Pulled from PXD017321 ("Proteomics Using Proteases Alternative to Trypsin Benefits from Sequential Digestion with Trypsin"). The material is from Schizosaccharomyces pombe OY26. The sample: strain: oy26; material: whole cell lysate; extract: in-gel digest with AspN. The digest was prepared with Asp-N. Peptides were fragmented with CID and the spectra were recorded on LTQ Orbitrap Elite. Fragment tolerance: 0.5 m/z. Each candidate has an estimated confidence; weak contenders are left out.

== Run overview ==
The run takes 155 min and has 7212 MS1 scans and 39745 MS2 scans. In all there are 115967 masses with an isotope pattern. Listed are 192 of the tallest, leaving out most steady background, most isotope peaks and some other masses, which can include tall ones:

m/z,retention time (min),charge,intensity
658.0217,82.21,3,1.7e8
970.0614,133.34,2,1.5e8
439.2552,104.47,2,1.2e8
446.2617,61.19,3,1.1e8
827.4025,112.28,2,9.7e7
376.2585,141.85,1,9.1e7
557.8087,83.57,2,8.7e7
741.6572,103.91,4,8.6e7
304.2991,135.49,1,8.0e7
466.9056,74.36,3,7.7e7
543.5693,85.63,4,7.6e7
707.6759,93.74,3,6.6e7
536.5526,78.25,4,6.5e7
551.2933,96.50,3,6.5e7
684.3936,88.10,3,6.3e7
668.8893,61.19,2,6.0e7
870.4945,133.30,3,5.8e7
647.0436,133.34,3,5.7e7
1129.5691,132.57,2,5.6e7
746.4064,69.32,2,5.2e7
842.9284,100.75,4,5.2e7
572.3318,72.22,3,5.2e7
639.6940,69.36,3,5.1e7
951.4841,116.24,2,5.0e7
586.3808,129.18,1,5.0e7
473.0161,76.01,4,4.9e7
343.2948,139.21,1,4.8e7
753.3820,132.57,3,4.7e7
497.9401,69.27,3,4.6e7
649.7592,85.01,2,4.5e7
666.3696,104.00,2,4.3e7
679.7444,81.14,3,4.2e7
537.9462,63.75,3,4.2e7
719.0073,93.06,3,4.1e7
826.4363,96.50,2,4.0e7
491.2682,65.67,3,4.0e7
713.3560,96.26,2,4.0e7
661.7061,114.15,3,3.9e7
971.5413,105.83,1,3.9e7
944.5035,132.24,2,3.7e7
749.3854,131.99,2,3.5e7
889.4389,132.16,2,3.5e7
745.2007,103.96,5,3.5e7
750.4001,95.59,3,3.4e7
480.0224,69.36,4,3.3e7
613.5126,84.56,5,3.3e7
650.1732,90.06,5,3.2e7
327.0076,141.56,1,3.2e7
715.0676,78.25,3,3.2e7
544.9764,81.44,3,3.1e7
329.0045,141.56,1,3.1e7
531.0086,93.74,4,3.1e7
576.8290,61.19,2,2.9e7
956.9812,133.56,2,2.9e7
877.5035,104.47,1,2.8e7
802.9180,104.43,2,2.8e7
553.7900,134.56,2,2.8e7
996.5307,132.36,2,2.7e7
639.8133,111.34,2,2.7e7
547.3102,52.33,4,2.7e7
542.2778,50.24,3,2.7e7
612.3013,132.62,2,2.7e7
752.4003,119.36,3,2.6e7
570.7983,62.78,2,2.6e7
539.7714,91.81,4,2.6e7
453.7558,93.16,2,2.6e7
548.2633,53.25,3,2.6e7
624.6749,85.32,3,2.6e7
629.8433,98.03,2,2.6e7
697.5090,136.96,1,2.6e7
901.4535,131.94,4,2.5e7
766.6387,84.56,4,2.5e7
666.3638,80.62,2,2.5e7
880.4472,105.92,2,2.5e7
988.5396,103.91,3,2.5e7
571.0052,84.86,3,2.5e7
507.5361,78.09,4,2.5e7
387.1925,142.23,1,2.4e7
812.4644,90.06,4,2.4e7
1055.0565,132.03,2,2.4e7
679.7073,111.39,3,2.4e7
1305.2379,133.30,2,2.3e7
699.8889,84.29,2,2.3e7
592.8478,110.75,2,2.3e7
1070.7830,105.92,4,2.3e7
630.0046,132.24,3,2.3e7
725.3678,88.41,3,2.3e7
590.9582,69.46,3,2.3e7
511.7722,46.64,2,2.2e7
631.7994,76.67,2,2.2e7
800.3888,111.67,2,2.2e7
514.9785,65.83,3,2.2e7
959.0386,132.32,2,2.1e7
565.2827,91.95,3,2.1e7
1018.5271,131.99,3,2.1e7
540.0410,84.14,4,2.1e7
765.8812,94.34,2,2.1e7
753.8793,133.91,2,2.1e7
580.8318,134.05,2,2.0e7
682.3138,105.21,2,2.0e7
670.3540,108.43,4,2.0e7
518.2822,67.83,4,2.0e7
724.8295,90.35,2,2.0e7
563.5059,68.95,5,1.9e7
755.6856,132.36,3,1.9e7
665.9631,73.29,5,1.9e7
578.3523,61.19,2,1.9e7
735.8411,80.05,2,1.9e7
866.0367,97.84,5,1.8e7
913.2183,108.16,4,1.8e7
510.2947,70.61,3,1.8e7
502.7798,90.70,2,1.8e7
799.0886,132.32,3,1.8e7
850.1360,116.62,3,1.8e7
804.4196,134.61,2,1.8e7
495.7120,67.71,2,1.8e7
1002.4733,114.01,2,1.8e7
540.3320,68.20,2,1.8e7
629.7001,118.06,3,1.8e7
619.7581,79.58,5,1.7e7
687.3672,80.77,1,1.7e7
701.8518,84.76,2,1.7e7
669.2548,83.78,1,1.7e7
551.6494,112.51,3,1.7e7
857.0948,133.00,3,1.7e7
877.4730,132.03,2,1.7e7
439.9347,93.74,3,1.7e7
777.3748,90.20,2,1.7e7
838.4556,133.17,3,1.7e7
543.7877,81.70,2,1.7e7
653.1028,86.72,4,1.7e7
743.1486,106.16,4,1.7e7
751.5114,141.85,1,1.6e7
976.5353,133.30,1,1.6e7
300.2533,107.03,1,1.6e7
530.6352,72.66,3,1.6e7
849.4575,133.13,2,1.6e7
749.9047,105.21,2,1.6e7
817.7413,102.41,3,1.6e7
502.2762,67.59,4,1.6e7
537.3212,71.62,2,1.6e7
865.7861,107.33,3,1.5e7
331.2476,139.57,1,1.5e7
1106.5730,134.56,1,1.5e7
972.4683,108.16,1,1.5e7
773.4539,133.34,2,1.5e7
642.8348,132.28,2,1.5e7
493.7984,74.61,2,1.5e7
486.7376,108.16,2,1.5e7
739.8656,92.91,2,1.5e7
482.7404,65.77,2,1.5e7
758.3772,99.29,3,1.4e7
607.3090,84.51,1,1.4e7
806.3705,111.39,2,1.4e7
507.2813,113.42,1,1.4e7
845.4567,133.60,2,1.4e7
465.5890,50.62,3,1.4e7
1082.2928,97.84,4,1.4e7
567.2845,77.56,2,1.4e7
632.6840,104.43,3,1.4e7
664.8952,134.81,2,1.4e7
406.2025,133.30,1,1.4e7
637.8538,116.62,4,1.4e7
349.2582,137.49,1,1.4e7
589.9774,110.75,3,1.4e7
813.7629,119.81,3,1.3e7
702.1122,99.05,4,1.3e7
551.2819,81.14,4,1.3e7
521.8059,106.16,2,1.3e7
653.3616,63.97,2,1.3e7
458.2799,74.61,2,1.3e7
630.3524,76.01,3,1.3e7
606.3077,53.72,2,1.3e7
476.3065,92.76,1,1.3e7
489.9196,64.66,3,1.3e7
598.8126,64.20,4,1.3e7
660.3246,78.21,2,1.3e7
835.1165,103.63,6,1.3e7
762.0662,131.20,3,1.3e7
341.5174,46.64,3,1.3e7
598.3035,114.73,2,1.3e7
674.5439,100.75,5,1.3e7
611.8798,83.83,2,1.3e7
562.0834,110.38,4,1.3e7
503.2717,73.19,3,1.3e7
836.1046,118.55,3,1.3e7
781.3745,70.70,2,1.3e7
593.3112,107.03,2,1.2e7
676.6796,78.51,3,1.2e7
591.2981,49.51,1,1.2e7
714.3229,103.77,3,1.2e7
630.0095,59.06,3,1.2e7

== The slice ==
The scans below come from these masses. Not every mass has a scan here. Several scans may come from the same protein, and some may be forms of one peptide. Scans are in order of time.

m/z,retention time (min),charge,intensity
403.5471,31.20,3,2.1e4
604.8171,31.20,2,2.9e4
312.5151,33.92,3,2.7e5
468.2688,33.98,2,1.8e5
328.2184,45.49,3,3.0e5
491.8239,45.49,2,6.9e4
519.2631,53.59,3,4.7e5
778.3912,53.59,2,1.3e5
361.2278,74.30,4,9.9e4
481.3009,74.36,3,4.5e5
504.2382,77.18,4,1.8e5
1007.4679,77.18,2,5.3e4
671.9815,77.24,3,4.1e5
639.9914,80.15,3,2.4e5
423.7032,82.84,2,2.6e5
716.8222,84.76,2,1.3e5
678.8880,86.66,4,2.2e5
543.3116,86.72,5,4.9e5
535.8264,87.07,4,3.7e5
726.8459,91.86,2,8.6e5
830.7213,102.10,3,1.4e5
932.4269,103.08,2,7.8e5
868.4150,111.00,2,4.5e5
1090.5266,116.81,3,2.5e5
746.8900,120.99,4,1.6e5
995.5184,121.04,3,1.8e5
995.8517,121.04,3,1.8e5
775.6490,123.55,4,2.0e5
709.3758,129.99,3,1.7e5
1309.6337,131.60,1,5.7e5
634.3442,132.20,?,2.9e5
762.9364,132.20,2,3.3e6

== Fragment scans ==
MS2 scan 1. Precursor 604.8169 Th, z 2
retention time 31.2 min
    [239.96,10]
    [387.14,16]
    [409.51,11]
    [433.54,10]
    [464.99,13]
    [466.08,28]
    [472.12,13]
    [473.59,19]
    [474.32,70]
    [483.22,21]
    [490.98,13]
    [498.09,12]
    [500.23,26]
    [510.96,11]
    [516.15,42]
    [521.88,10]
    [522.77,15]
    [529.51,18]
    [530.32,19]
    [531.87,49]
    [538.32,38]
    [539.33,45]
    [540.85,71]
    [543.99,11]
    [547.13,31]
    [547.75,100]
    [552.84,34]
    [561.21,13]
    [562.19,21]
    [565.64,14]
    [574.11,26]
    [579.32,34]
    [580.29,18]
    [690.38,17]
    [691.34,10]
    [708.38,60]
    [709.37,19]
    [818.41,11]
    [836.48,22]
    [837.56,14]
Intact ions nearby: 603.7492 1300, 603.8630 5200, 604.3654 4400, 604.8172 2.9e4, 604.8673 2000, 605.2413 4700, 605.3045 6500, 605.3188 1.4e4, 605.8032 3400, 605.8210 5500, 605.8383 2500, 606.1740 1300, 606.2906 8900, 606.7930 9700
Call: DEQKELYRK (0.99)
Source protein: Squalene synthase (erg9, P36596)
What each peak is: 466.08: y3 | 531.87: b8(2+) | 547.75: y8(2+) | 579.32: y4 | 690.38: y5-H2O | 708.38: y5 | 709.37: y5 iso1 | 836.48: y6 | 837.56: y6 iso1

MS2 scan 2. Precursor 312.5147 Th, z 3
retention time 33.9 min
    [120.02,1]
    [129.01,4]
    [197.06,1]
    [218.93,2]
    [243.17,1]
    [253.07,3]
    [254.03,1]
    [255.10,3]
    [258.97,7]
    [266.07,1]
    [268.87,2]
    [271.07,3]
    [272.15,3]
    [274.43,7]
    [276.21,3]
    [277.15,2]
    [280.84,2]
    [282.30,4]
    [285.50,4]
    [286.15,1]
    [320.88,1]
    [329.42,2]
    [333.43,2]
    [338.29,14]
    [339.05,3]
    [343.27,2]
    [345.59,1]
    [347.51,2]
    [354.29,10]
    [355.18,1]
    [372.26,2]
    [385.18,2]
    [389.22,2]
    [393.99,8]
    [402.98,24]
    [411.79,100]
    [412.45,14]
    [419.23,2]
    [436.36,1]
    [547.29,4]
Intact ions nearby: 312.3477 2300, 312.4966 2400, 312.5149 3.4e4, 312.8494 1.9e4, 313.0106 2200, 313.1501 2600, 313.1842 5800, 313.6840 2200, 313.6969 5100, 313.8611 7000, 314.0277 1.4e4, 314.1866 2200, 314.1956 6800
Call: DRFKKEI (0.99)
Source protein: Long-chain-fatty-acid--CoA ligase 1 (lcf1, O60135)
What each peak is: 255.10: b2-NH3 | 338.29: b5(2+) | 372.26: y3-NH3 | 393.99: b6-H2O(2+) | 402.98: b6(2+) | 547.29: b4

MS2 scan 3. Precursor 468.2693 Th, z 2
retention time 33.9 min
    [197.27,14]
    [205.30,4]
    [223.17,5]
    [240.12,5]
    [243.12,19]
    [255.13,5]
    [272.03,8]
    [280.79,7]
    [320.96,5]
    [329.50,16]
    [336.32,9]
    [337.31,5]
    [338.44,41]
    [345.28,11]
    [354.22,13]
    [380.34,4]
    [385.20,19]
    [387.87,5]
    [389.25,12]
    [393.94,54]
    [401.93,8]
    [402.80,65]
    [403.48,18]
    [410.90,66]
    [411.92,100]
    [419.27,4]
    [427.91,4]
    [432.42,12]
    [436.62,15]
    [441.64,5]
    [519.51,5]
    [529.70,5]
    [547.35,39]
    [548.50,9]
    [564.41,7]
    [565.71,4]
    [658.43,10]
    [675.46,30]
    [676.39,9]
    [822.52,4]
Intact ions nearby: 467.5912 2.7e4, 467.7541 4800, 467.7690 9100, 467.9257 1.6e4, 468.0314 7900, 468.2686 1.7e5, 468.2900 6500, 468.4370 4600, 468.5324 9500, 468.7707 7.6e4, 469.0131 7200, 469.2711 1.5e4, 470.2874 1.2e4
The same neutral mass as scan 2, at another charge and at about the same time. Recurring here: that scan's b4, b5(2+) and b6(2+).
Call: DRFKKEI (0.99)
Source protein: Long-chain-fatty-acid--CoA ligase 1 (lcf1, O60135)
What each peak is: 243.12: y2-H2O | 255.13: b2-NH3 | 272.03: b2 | 338.44: b5(2+) | 389.25: y3 | 402.80: b6(2+) | 410.90: y6(2+) | 419.27: b3 | 547.35: b4 | 548.50: b4 iso1 | 658.43: b5-NH3 | 675.46: b5 | 676.39: b5 iso1

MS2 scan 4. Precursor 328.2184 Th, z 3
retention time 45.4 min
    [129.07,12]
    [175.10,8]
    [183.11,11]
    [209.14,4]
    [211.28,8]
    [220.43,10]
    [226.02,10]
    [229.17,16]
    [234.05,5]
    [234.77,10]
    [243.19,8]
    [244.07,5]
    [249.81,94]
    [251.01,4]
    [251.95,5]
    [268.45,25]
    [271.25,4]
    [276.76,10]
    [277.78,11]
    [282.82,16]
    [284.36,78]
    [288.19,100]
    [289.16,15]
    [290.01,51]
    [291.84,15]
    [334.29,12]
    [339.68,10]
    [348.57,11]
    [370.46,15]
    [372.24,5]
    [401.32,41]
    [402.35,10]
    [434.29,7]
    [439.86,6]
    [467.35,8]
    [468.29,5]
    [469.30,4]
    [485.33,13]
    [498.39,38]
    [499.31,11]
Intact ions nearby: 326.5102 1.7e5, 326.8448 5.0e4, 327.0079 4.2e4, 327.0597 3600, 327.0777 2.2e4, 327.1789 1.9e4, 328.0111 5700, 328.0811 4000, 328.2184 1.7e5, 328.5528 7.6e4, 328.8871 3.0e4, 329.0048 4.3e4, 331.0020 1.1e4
Call: DKKLPILR (0.99)
Source protein: Squalene synthase (erg9, P36596)
What each peak is: 175.10: y1 | 243.19: b4(2+) | 249.81: y4(2+) | 271.25: y2-NH3 | 282.82: b5-H2O(2+) | 288.19: y2 | 290.01: y7(3+) | 291.84: b5(2+) | 348.57: b6(2+) | 370.46: y6(2+) | 372.24: b3 | 401.32: y3 | 402.35: y3 iso1 | 434.29: y7(2+) | 485.33: b4 | 498.39: y4 | 499.31: y4 iso1

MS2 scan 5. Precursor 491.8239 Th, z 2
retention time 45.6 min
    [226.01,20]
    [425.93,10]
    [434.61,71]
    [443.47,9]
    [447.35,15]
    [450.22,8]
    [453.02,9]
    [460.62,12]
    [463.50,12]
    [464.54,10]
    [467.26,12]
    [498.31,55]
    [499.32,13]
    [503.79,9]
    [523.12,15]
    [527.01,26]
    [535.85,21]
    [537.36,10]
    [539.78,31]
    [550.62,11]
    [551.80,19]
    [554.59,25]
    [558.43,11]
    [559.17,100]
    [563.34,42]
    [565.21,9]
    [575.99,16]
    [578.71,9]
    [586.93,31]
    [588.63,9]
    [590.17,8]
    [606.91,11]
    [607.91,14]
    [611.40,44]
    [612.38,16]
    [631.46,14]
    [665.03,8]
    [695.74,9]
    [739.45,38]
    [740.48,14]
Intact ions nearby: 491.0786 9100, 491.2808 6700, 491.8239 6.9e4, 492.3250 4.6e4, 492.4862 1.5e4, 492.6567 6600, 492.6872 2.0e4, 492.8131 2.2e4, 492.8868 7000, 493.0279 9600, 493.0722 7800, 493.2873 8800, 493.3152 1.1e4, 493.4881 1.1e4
Call: DKKLPILR (0.99)
Source protein: Squalene synthase (erg9, P36596)
What each peak is: 226.01: b2-H2O | 434.61: y7(2+) | 467.26: b4-H2O | 498.31: y4 | 499.32: y4 iso1 | 565.21: b5-NH3 | 611.40: y5 | 612.38: y5 iso1 | 739.45: y6 | 740.48: y6 iso1

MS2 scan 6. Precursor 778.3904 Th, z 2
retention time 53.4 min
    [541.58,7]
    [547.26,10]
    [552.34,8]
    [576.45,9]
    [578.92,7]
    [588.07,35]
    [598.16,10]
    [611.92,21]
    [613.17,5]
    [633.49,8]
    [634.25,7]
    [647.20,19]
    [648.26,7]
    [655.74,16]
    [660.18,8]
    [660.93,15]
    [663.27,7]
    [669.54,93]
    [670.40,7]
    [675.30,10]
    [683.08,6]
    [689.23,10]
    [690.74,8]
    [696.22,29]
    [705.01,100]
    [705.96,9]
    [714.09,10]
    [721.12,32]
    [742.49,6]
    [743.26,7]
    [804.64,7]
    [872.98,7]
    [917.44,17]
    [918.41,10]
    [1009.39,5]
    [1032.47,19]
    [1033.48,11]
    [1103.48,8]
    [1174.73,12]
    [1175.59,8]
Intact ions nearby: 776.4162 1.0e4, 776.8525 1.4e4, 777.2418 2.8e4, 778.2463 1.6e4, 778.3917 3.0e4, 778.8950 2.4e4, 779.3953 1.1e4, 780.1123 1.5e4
Relative to scan 3, the neutral mass is about 620.24 Da heavier. Shared peaks include that scan's b4 and b5. Shifted by that mass, divided by the ion's charge: scan 3's y3 to 1009.39 (y9 here), y6(2+) to 721.12 (y12(2+) here).
Call: DRFKKEIDAAYAE (0.99)
Source protein: Long-chain-fatty-acid--CoA ligase 1 (lcf1, O60135)
What each peak is: 547.26: b4 | 588.07: b10(2+) | 669.54: b11(2+) | 675.30: b5 | 705.01: b12(2+) | 721.12: y12(2+) | 917.44: b7 | 918.41: b7 iso1 | 1009.39: y9 | 1032.47: b8 | 1033.48: b8 iso1 | 1103.48: b9

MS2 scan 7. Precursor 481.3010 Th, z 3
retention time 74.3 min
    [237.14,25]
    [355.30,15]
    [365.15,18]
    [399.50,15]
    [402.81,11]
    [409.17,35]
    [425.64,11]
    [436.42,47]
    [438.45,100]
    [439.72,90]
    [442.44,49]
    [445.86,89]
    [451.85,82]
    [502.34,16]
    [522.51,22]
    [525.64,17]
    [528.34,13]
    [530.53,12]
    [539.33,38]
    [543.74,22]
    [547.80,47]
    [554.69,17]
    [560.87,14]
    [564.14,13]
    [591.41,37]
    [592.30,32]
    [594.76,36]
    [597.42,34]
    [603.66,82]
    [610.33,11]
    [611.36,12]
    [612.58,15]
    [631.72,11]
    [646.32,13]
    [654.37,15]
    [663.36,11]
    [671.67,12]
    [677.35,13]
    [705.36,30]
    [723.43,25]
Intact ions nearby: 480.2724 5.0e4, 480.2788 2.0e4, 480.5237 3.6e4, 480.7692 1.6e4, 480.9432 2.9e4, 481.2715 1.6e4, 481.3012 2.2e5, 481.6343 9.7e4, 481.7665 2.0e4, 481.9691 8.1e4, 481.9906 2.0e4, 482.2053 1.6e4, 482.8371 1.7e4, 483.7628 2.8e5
Call: EIRPNLKLIKFA (0.99)
Source protein: Long-chain-fatty-acid--CoA ligase 1 (lcf1, O60135)
What each peak is: 237.14: y2 | 365.15: y3 | 438.45: y11(3+) | 451.85: b11(3+) | 522.51: y9(2+) | 530.53: b9-H2O(2+) | 539.33: b9(2+) | 591.41: y5 | 603.66: b10(2+) | 610.33: b5 | 723.43: b6

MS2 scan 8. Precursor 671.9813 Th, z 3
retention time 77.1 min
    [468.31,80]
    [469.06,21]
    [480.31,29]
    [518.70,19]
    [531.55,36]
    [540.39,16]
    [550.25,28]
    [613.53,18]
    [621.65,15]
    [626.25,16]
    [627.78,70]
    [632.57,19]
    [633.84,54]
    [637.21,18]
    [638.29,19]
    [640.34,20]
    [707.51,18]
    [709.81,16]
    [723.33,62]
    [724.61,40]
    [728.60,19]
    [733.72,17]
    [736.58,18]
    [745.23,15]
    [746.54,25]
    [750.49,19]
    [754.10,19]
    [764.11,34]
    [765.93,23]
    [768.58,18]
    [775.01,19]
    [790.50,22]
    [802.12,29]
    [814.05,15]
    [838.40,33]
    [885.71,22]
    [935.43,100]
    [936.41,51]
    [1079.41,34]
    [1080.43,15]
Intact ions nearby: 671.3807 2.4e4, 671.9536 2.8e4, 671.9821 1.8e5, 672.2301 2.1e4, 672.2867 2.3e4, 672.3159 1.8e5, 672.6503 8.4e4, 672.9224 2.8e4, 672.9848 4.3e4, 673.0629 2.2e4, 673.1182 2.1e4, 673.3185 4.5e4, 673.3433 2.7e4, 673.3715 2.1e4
Call: DKENKESFTPDGWFRTG (0.90)
Source protein: Long-chain-fatty-acid--CoA ligase 1 (lcf1, O60135)
What each peak is: 468.31: y8(2+) | 480.31: y4 | 518.70: y9(2+) | 540.39: b9(2+) | 633.84: y16(3+) | 723.33: y6 | 764.11: y13(2+) | 838.40: y7 | 935.43: y8 | 936.41: y8 iso1 | 1079.41: b9 | 1080.43: b9 iso1

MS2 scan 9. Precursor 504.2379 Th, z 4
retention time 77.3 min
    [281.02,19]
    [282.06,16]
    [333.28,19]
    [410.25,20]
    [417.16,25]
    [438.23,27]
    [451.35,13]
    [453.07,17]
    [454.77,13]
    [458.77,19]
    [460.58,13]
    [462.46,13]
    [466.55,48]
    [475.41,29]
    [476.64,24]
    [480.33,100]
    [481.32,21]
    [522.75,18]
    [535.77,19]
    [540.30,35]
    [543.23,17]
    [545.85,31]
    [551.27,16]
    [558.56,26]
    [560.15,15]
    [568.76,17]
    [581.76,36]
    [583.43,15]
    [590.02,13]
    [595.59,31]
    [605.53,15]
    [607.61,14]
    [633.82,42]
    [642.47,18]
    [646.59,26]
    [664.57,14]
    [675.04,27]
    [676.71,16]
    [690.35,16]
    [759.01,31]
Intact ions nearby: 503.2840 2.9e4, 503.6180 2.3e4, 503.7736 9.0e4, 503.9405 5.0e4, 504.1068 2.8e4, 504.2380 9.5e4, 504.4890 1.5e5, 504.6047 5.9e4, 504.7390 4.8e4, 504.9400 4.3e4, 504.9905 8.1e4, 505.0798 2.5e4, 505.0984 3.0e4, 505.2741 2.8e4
Same neutral mass as scan 8, in a different charge state and at about the same time. Shared peaks include scan 8's b9(2+), y4 and y16(3+).
Call: DKENKESFTPDGWFRTG (0.90)
Source protein: Long-chain-fatty-acid--CoA ligase 1 (lcf1, O60135)
What each peak is: 333.28: y3 | 480.33: y4 | 481.32: y4 iso1 | 540.30: b9(2+) | 633.82: y16(3+) | 646.59: b11(2+) | 675.04: b12(2+) | 759.01: b13-H2O(2+)

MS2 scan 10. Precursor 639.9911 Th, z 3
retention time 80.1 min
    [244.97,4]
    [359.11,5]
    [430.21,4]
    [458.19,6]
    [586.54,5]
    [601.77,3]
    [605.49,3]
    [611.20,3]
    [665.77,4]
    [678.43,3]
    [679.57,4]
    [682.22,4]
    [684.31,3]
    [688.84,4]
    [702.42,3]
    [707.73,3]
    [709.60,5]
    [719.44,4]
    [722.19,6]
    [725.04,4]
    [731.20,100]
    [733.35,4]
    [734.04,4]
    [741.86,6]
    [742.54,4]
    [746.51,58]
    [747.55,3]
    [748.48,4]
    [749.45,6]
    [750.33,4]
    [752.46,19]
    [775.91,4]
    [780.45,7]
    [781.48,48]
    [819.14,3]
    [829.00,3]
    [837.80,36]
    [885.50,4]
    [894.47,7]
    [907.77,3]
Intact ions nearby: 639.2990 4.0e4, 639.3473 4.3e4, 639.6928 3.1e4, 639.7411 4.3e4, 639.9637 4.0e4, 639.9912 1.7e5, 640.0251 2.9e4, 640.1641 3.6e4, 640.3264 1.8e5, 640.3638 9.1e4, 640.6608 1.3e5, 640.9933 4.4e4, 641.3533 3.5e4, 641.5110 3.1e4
Call: DENVPQNIRRC[Carbamidomethyl]YQLL (0.90)
Source protein: Squalene synthase (erg9, P36596)
What each peak is: 359.11: b3 | 458.19: b4 | 731.20: y11(2+) | 837.80: y13(2+) or b13(2+)

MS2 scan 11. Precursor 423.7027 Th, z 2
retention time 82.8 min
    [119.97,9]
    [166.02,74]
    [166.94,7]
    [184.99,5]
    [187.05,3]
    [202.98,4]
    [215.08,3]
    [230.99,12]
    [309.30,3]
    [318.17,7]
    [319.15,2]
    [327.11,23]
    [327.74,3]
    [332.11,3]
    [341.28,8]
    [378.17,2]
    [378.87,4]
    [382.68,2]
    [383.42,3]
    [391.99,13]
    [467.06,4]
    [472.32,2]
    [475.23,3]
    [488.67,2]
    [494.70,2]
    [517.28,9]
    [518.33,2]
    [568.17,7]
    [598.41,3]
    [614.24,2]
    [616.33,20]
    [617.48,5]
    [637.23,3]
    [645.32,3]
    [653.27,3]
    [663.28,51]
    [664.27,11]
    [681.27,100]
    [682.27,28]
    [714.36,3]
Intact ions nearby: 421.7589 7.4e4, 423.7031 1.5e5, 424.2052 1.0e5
Call: DDVHTLF (0.99)
Source protein: Long-chain-fatty-acid--CoA ligase 1 (lcf1, O60135)
What each peak is: 119.97: imm F | 166.02: y1 | 202.98: a2 | 230.99: b2 | 341.28: b6(2+) | 467.06: b4 | 517.28: y4 | 518.33: y4 iso1 | 568.17: b5 | 616.33: y5 | 617.48: y5 iso1 | 653.27: a6 | 663.28: b6-H2O | 664.27: b6-H2O iso1 | 681.27: b6 | 682.27: b6 iso1

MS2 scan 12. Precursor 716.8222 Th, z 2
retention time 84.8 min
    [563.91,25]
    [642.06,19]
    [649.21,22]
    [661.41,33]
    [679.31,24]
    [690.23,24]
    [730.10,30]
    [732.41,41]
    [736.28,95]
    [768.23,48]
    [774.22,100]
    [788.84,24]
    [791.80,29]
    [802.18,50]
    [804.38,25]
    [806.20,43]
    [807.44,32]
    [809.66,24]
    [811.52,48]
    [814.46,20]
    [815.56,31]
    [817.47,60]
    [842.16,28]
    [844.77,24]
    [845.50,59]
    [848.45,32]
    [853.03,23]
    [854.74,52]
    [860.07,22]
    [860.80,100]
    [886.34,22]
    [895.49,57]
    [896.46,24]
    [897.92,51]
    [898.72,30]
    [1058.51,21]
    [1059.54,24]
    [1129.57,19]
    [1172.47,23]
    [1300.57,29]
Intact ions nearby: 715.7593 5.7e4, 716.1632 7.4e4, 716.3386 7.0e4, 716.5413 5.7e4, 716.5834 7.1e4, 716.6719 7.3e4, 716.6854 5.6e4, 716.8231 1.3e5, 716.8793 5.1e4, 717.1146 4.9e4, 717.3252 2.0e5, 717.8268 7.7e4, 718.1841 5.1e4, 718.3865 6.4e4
Call: DGMAYYASLAEKN (0.90)
Source protein: Squalene synthase (erg9, P36596)
What each peak is: 661.41: y6 | 732.41: y7 | 895.49: y8 | 896.46: y8 iso1 | 1058.51: y9 | 1129.57: y10 | 1172.47: b11 | 1300.57: b12

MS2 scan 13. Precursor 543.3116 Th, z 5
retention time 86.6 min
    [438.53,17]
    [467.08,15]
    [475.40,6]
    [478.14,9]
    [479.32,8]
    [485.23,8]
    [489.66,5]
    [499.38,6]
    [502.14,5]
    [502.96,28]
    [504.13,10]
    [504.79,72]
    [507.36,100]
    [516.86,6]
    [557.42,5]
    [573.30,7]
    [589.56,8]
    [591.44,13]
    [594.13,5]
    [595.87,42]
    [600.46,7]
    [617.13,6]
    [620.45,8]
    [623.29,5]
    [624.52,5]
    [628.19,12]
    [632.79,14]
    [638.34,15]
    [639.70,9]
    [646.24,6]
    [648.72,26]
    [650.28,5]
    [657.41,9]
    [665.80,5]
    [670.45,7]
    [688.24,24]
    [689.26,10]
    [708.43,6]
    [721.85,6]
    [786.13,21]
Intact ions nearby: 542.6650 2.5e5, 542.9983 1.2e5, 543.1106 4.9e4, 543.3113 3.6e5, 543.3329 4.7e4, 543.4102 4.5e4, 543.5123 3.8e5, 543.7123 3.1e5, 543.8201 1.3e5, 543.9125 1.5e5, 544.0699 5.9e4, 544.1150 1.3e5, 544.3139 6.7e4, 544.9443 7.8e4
Call: DAKEEDIKTIQEIRPNLKLIKFA (0.99)
Source protein: Long-chain-fatty-acid--CoA ligase 1 (lcf1, O60135)
What each peak is: 438.53: y11(3+) | 478.14: y4 | 573.30: b5 | 591.44: y5 | 638.34: y16(3+) | 657.41: y11(2+) | 688.24: b6 | 689.26: b6 iso1

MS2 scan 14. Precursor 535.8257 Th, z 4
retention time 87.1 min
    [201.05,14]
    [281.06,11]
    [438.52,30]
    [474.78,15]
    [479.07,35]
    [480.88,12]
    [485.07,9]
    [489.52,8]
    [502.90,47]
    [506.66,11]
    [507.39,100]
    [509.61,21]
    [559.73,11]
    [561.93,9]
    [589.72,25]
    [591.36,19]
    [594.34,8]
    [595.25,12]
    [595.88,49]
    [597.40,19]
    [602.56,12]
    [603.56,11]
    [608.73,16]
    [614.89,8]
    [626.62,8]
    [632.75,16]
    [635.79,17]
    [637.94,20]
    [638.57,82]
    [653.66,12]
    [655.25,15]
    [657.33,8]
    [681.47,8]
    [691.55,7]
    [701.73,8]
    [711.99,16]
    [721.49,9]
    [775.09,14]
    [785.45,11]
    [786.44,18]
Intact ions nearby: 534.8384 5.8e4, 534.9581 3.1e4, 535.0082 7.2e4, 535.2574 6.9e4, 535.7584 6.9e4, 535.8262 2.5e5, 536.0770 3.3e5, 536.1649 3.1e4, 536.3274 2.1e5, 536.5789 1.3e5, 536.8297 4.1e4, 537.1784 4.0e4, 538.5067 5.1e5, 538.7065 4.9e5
Against scan 13, the neutral mass is about 572.25 Da lighter. Shared peaks include scan 13's y5, y11(2+) and y11(3+).
Call: DIKTIQEIRPNLKLIKFA (0.99)
Source protein: Long-chain-fatty-acid--CoA ligase 1 (lcf1, O60135)
What each peak is: 201.05: a2 | 438.52: y11(3+) | 561.93: y14(3+) | 591.36: y5 | 655.25: b11(2+) | 657.33: y11(2+) | 681.47: b6-H2O | 721.49: y12(2+) | 785.45: y13(2+)

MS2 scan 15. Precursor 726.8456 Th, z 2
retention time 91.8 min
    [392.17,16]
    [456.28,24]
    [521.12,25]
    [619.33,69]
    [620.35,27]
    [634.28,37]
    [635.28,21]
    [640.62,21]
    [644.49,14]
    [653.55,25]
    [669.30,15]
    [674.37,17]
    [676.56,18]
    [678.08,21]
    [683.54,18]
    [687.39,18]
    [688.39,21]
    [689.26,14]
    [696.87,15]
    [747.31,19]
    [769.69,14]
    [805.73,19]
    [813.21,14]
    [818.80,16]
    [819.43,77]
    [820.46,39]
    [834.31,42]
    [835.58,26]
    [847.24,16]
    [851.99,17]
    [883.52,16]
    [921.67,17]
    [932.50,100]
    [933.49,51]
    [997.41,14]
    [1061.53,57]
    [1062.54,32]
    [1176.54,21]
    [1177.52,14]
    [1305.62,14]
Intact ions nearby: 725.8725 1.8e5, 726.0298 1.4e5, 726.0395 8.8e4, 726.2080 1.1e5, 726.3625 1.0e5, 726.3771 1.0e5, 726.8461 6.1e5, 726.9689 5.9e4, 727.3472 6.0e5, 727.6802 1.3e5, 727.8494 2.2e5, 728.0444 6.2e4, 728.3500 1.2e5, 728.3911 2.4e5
Call: DRIAYSLLEDEE (0.99)
Source protein: Small ribosomal subunit protein eS19B (rps1902, P79016)
What each peak is: 392.17: y3 | 456.28: b4 | 521.12: y4 | 619.33: b5 | 620.35: b5 iso1 | 634.28: y5 | 635.28: y5 iso1 | 669.30: y11(2+) | 688.39: b6-H2O | 747.31: y6 | 819.43: b7 | 820.46: b7 iso1 | 834.31: y7 | 932.50: b8 | 933.49: b8 iso1 | 997.41: y8 | 1061.53: b9 | 1062.54: b9 iso1 | 1176.54: b10 | 1177.52: b10 iso1 | 1305.62: b11

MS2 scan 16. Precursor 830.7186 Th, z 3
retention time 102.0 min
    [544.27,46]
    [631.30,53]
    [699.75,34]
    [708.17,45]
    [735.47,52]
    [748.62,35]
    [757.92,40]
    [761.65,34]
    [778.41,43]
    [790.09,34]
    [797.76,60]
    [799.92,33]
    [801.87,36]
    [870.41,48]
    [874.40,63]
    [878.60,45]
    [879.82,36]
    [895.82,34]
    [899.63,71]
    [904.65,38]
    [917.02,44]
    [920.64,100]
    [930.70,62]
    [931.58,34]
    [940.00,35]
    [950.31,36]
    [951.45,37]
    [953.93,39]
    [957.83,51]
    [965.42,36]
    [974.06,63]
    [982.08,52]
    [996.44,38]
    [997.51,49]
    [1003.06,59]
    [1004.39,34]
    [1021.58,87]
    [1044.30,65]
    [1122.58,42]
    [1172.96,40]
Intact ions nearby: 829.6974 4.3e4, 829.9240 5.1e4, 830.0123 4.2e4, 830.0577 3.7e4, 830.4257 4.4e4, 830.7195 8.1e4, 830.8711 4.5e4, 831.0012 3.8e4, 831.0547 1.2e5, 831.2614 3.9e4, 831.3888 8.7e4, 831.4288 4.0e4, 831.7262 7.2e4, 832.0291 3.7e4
Call: DFYKTIEVEGWTFNESGPNEK (0.90)
Source protein: Squalene synthase (erg9, P36596)
What each peak is: 544.27: y5 | 631.30: y6 | 735.47: b12(2+) | 874.40: y8 | 930.70: b15(2+) | 974.06: b16(2+) | 996.44: b8 | 1021.58: y9 | 1122.58: y10

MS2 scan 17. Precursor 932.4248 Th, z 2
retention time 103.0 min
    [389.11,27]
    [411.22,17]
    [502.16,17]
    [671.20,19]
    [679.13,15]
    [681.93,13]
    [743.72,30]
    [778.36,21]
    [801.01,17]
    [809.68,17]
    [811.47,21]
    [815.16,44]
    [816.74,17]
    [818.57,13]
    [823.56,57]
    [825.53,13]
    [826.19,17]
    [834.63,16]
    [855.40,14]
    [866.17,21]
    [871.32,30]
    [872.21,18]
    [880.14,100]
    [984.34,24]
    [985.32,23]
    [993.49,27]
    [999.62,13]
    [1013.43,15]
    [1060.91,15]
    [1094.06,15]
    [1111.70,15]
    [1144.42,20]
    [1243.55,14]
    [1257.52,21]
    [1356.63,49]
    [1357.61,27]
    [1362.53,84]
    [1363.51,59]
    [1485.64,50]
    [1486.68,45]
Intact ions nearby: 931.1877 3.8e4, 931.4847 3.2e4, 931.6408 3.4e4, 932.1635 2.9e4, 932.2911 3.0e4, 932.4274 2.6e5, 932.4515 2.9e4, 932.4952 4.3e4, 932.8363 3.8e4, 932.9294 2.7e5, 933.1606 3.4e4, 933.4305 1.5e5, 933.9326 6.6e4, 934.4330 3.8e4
Call: DLC[Carbamidomethyl]LPDNSEKALEC[Carbamidomethyl]LS (0.99)
Source protein: Squalene synthase (erg9, P36596)
What each peak is: 389.11: b3 | 502.16: b4 | 681.93: y12(2+) | 818.57: y14(2+) | 823.56: b14(2+) | 880.14: b15(2+) | 1243.55: b11 | 1356.63: b12 | 1357.61: b12 iso1 | 1362.53: y12 | 1363.51: y12 iso1 | 1485.64: b13 | 1486.68: b13 iso1

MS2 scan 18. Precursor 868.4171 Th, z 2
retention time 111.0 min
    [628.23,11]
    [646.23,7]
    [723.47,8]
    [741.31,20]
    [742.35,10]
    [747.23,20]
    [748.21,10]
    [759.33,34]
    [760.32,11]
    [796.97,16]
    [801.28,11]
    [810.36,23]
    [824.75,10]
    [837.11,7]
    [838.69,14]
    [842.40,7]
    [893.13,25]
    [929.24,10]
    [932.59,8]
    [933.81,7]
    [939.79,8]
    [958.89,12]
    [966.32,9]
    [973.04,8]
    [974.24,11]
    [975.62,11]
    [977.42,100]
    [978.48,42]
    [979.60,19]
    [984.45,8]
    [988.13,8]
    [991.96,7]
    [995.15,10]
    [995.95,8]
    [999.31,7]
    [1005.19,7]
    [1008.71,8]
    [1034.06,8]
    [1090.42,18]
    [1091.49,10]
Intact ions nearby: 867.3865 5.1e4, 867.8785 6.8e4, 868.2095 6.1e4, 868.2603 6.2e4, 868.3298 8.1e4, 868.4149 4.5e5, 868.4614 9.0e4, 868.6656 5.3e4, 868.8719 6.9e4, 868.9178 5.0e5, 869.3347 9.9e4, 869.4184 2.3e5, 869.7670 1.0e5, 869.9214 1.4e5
Call: DDSAGSLLPC[Carbamidomethyl]TEMKLV (0.60)
Source protein: Long-chain-fatty-acid--CoA ligase 1 (lcf1, O60135), if the peptide is right
What each peak is: 628.23: b7-H2O | 646.23: b7 | 741.31: b8-H2O | 742.35: b8-H2O iso1 | 759.33: b8 | 760.32: b8 iso1 | 977.42: y8 | 978.48: y8 iso1 | 1090.42: y9 | 1091.49: y9 iso1

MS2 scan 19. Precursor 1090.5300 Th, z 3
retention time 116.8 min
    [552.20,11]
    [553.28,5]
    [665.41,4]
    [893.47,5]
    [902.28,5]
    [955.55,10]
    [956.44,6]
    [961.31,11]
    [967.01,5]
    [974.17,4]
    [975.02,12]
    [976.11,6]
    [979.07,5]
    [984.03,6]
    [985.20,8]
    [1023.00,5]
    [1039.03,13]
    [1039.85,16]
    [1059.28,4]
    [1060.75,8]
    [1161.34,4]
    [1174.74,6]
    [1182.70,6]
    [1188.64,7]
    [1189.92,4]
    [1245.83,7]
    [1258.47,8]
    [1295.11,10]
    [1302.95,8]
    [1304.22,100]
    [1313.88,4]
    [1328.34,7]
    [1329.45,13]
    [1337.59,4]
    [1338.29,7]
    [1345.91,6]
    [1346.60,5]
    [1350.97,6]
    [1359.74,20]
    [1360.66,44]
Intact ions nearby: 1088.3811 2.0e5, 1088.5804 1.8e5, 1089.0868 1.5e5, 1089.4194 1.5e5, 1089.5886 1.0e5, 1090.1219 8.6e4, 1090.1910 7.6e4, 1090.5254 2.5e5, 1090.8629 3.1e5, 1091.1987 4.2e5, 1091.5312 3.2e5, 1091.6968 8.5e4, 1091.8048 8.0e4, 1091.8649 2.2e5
Call: [Acetyl]-SLANRIEEIRC[Carbamidomethyl]LC[Carbamidomethyl]QYKLWNDLPSYGE (0.90)
Source protein: Squalene synthase (erg9, P36596)
What each peak is: 552.20: y5 | 553.28: y5 iso1 | 665.41: y6 | 893.47: b14(2+) | 955.55: b8 | 956.44: b8 iso1 | 975.02: b15(2+) | 1039.03: b16(2+) | 1188.64: b18(2+) | 1245.83: b19(2+) | 1302.95: b20(2+) | 1359.74: b21(2+)

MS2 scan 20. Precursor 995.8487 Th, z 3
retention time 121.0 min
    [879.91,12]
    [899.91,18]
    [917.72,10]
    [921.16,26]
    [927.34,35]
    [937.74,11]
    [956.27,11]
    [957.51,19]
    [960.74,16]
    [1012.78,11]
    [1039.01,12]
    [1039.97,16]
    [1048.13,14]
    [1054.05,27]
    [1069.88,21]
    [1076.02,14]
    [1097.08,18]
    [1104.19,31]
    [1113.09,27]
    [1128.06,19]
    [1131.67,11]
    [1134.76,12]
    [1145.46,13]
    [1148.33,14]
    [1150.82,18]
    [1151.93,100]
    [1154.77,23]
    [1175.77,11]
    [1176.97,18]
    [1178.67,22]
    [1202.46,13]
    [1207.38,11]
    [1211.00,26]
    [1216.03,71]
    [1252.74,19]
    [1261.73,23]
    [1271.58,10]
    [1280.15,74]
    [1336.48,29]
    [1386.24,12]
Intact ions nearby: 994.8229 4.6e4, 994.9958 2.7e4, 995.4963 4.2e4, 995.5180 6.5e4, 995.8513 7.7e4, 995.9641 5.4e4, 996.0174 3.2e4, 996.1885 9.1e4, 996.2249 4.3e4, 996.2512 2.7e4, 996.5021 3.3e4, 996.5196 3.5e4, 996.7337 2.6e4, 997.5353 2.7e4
Call: DVVIKEYLNLSEGYRN[Deamidated]VISNITKEMG (0.45); else DVVIKEYLNLSEGYRNVISN[Deamidated]ITKEMG (0.30); else DVVIKEYLN[Deamidated]LSEGYRNVISNITKEMG (0.15)
Localization is not certain.
Source protein: Squalene synthase (erg9, P36596)
What each peak is, taking the likeliest candidate: 899.91: y16(2+) | 927.34: b24(3+) | 1054.05: b18(2+) | 1151.93: y20(2+) | 1154.77: b20(2+) | 1216.03: y21(2+) | 1261.73: b22(2+) | 1280.15: y22(2+) | 1386.24: y24(2+)

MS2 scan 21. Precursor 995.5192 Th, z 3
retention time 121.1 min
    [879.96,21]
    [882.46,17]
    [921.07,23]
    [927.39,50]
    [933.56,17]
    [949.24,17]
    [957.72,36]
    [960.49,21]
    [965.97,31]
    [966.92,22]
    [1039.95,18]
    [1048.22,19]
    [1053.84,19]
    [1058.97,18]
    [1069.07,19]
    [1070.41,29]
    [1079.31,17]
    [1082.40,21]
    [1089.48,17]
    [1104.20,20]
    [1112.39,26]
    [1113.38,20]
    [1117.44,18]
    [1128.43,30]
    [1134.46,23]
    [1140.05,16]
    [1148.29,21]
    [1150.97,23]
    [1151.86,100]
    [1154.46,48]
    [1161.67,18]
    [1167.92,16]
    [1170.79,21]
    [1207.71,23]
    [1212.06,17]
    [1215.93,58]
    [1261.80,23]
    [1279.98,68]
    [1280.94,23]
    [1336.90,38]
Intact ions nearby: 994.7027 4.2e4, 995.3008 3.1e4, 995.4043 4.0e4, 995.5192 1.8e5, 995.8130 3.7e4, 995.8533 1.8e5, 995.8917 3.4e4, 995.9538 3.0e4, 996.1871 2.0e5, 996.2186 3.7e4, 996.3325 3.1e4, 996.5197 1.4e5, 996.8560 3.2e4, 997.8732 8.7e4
Call: DVVIKEYLNLSEGYRNVISNITKEMG (0.90)
Source protein: Squalene synthase (erg9, P36596)
What each peak is: 960.49: b8 | 1053.84: b18(2+) | 1154.46: b20(2+) | 1215.93: y21(2+) | 1279.98: y22(2+)

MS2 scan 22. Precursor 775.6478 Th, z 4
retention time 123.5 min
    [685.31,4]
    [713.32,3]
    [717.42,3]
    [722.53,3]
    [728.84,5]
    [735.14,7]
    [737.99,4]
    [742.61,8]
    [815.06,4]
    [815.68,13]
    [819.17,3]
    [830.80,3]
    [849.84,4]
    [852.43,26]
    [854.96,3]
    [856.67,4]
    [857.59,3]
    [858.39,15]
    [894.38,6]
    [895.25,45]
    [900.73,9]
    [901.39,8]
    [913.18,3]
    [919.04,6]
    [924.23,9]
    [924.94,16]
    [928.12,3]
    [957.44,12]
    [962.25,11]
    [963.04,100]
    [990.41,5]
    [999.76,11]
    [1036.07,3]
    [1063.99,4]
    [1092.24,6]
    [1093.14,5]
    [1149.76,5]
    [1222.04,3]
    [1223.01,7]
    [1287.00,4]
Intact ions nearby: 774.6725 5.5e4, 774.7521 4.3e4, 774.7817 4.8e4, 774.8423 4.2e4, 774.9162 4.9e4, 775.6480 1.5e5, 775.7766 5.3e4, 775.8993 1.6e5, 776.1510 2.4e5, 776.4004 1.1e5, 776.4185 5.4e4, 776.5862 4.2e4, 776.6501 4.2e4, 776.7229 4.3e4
Call: DVDAQQFINAYAAFLKRSGKMTTPQWI (0.90)
Source protein: Small ribosomal subunit protein eS19B (rps1902, P79016)
What each peak is: 858.39: y7-H2O | 900.73: y23(3+) | 924.23: y24(3+) | 999.76: y17(2+) | 1092.24: y19(2+)

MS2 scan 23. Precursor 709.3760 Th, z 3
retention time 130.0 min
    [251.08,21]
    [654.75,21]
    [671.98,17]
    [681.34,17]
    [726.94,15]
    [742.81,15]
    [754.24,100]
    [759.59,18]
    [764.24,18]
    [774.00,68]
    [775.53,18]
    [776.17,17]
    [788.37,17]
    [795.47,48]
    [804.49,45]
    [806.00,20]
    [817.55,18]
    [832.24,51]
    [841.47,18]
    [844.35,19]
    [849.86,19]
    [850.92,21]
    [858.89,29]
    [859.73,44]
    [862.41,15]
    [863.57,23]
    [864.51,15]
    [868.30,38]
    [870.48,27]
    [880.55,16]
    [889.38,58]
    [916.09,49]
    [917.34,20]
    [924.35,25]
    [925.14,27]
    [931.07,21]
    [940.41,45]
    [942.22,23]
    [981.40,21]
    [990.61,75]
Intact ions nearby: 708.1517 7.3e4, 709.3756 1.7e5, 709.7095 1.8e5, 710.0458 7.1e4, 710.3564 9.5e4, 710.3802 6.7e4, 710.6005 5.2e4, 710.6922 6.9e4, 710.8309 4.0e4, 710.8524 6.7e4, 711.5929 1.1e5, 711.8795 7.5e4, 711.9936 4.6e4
Call: DYLQGLFSKVLERLNTTE (0.90)
Source protein: Casein kinase I homolog 1 (cki1, P40233)
What each peak is: 251.08: a2 | 775.53: b13(2+) or y13(2+) | 832.24: b14(2+) | 844.35: y7-H2O | 862.41: y7 | 868.30: y15(2+) | 889.38: b15(2+) | 924.35: b8

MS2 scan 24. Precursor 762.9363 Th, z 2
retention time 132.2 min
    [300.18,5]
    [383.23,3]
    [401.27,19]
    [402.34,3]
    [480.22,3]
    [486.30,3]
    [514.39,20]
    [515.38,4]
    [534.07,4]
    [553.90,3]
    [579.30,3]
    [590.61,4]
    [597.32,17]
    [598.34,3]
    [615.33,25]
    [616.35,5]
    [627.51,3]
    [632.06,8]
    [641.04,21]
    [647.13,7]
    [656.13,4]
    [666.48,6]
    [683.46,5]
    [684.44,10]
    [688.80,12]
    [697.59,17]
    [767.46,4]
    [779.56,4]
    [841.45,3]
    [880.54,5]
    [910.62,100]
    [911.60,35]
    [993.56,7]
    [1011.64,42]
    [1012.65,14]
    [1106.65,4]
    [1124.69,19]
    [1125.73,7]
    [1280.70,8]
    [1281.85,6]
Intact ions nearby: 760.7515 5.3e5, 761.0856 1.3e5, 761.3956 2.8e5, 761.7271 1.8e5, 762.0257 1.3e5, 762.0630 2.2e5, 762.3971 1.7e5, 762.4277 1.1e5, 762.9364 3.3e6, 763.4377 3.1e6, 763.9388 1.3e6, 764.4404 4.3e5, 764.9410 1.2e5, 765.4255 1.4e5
Call: DVGELTPEGLLRII (0.99)
Source protein: Long-chain-fatty-acid--CoA ligase 1 (lcf1, O60135)
What each peak is: 401.27: y3 or b4 | 486.30: a5 | 514.39: y4 | 515.38: y4 iso1 | 553.90: y10-H2O(2+) | 597.32: b6-H2O | 615.33: b6 | 616.35: b6 iso1 | 627.51: y5 | 632.06: b12-H2O(2+) | 641.04: b12(2+) | 656.13: y12(2+) | 666.48: y6-H2O | 684.44: y6 | 697.59: b13(2+) | 841.45: b8 | 880.54: b9-H2O | 910.62: y8 | 911.60: y8 iso1 | 1011.64: y9 | 1012.65: y9 iso1 | 1124.69: y10 | 1125.73: y10 iso1 | 1280.70: b12 | 1281.85: b12 iso1

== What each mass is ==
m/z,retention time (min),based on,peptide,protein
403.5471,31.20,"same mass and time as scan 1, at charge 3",DEQKELYRK,erg9
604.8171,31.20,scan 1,DEQKELYRK,erg9
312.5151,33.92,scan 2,DRFKKEI,lcf1
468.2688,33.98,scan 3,DRFKKEI,lcf1
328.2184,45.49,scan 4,DKKLPILR,erg9
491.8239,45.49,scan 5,DKKLPILR,erg9
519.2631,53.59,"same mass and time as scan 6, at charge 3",DRFKKEIDAAYAE,lcf1
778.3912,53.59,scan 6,DRFKKEIDAAYAE,lcf1
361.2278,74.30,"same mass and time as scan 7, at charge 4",EIRPNLKLIKFA,lcf1
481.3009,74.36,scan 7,EIRPNLKLIKFA,lcf1
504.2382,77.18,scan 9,DKENKESFTPDGWFRTG,lcf1
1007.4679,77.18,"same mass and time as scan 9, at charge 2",DKENKESFTPDGWFRTG,lcf1
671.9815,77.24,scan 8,DKENKESFTPDGWFRTG,lcf1
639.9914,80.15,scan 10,DENVPQNIRRC[Carbamidomethyl]YQLL,erg9
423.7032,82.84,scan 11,DDVHTLF,lcf1
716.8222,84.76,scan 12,DGMAYYASLAEKN,erg9
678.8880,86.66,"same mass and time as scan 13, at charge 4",DAKEEDIKTIQEIRPNLKLIKFA,lcf1
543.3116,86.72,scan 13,DAKEEDIKTIQEIRPNLKLIKFA,lcf1
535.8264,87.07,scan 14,DIKTIQEIRPNLKLIKFA,lcf1
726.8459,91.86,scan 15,DRIAYSLLEDEE,rps1902
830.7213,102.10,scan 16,DFYKTIEVEGWTFNESGPNEK,erg9
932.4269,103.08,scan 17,DLC[Carbamidomethyl]LPDNSEKALEC[Carbamidomethyl]LS,erg9
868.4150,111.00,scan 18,DDSAGSLLPC[Carbamidomethyl]TEMKLV (uncertain),"lcf1, if the peptide is right"
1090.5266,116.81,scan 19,[Acetyl]-SLANRIEEIRC[Carbamidomethyl]LC[Carbamidomethyl]QYKLWNDLPSYGE,erg9
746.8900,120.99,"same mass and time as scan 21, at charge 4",DVVIKEYLNLSEGYRNVISNITKEMG,erg9
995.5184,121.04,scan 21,DVVIKEYLNLSEGYRNVISNITKEMG,erg9
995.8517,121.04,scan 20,DVVIKEYLNLSEGYRN[Deamidated]VISNITKEMG (site uncertain),erg9
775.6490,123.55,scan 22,DVDAQQFINAYAAFLKRSGKMTTPQWI,rps1902
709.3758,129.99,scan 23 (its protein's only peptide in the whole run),DYLQGLFSKVLERLNTTE,cki1 (rests on one peptide)
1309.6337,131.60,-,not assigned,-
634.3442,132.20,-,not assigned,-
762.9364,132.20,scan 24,DVGELTPEGLLRII,lcf1

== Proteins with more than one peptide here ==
- Scans 1, 4, 5, 10, 12, 16, 17, 19, 20 and 21: 8 peptides of Squalene synthase (erg9, P36596). These scans cover residues 2-42, 86-114, 123-161, 249-264 and 410-418 of its 460 residues.
- Scans 2, 3, 6, 7, 8, 9, 11, 13, 14 and 24: 8 peptides of Long-chain-fatty-acid--CoA ligase 1 (lcf1, O60135). These scans cover residues 34-40, 200-222, 501-531 and 664-676 of its 676 residues. Scan 18 may belong here too.
- Scans 15 and 22: 2 peptides of Small ribosomal subunit protein eS19B (rps1902, P79016). These scans cover residues 8-34 and 132-143 of its 143 residues.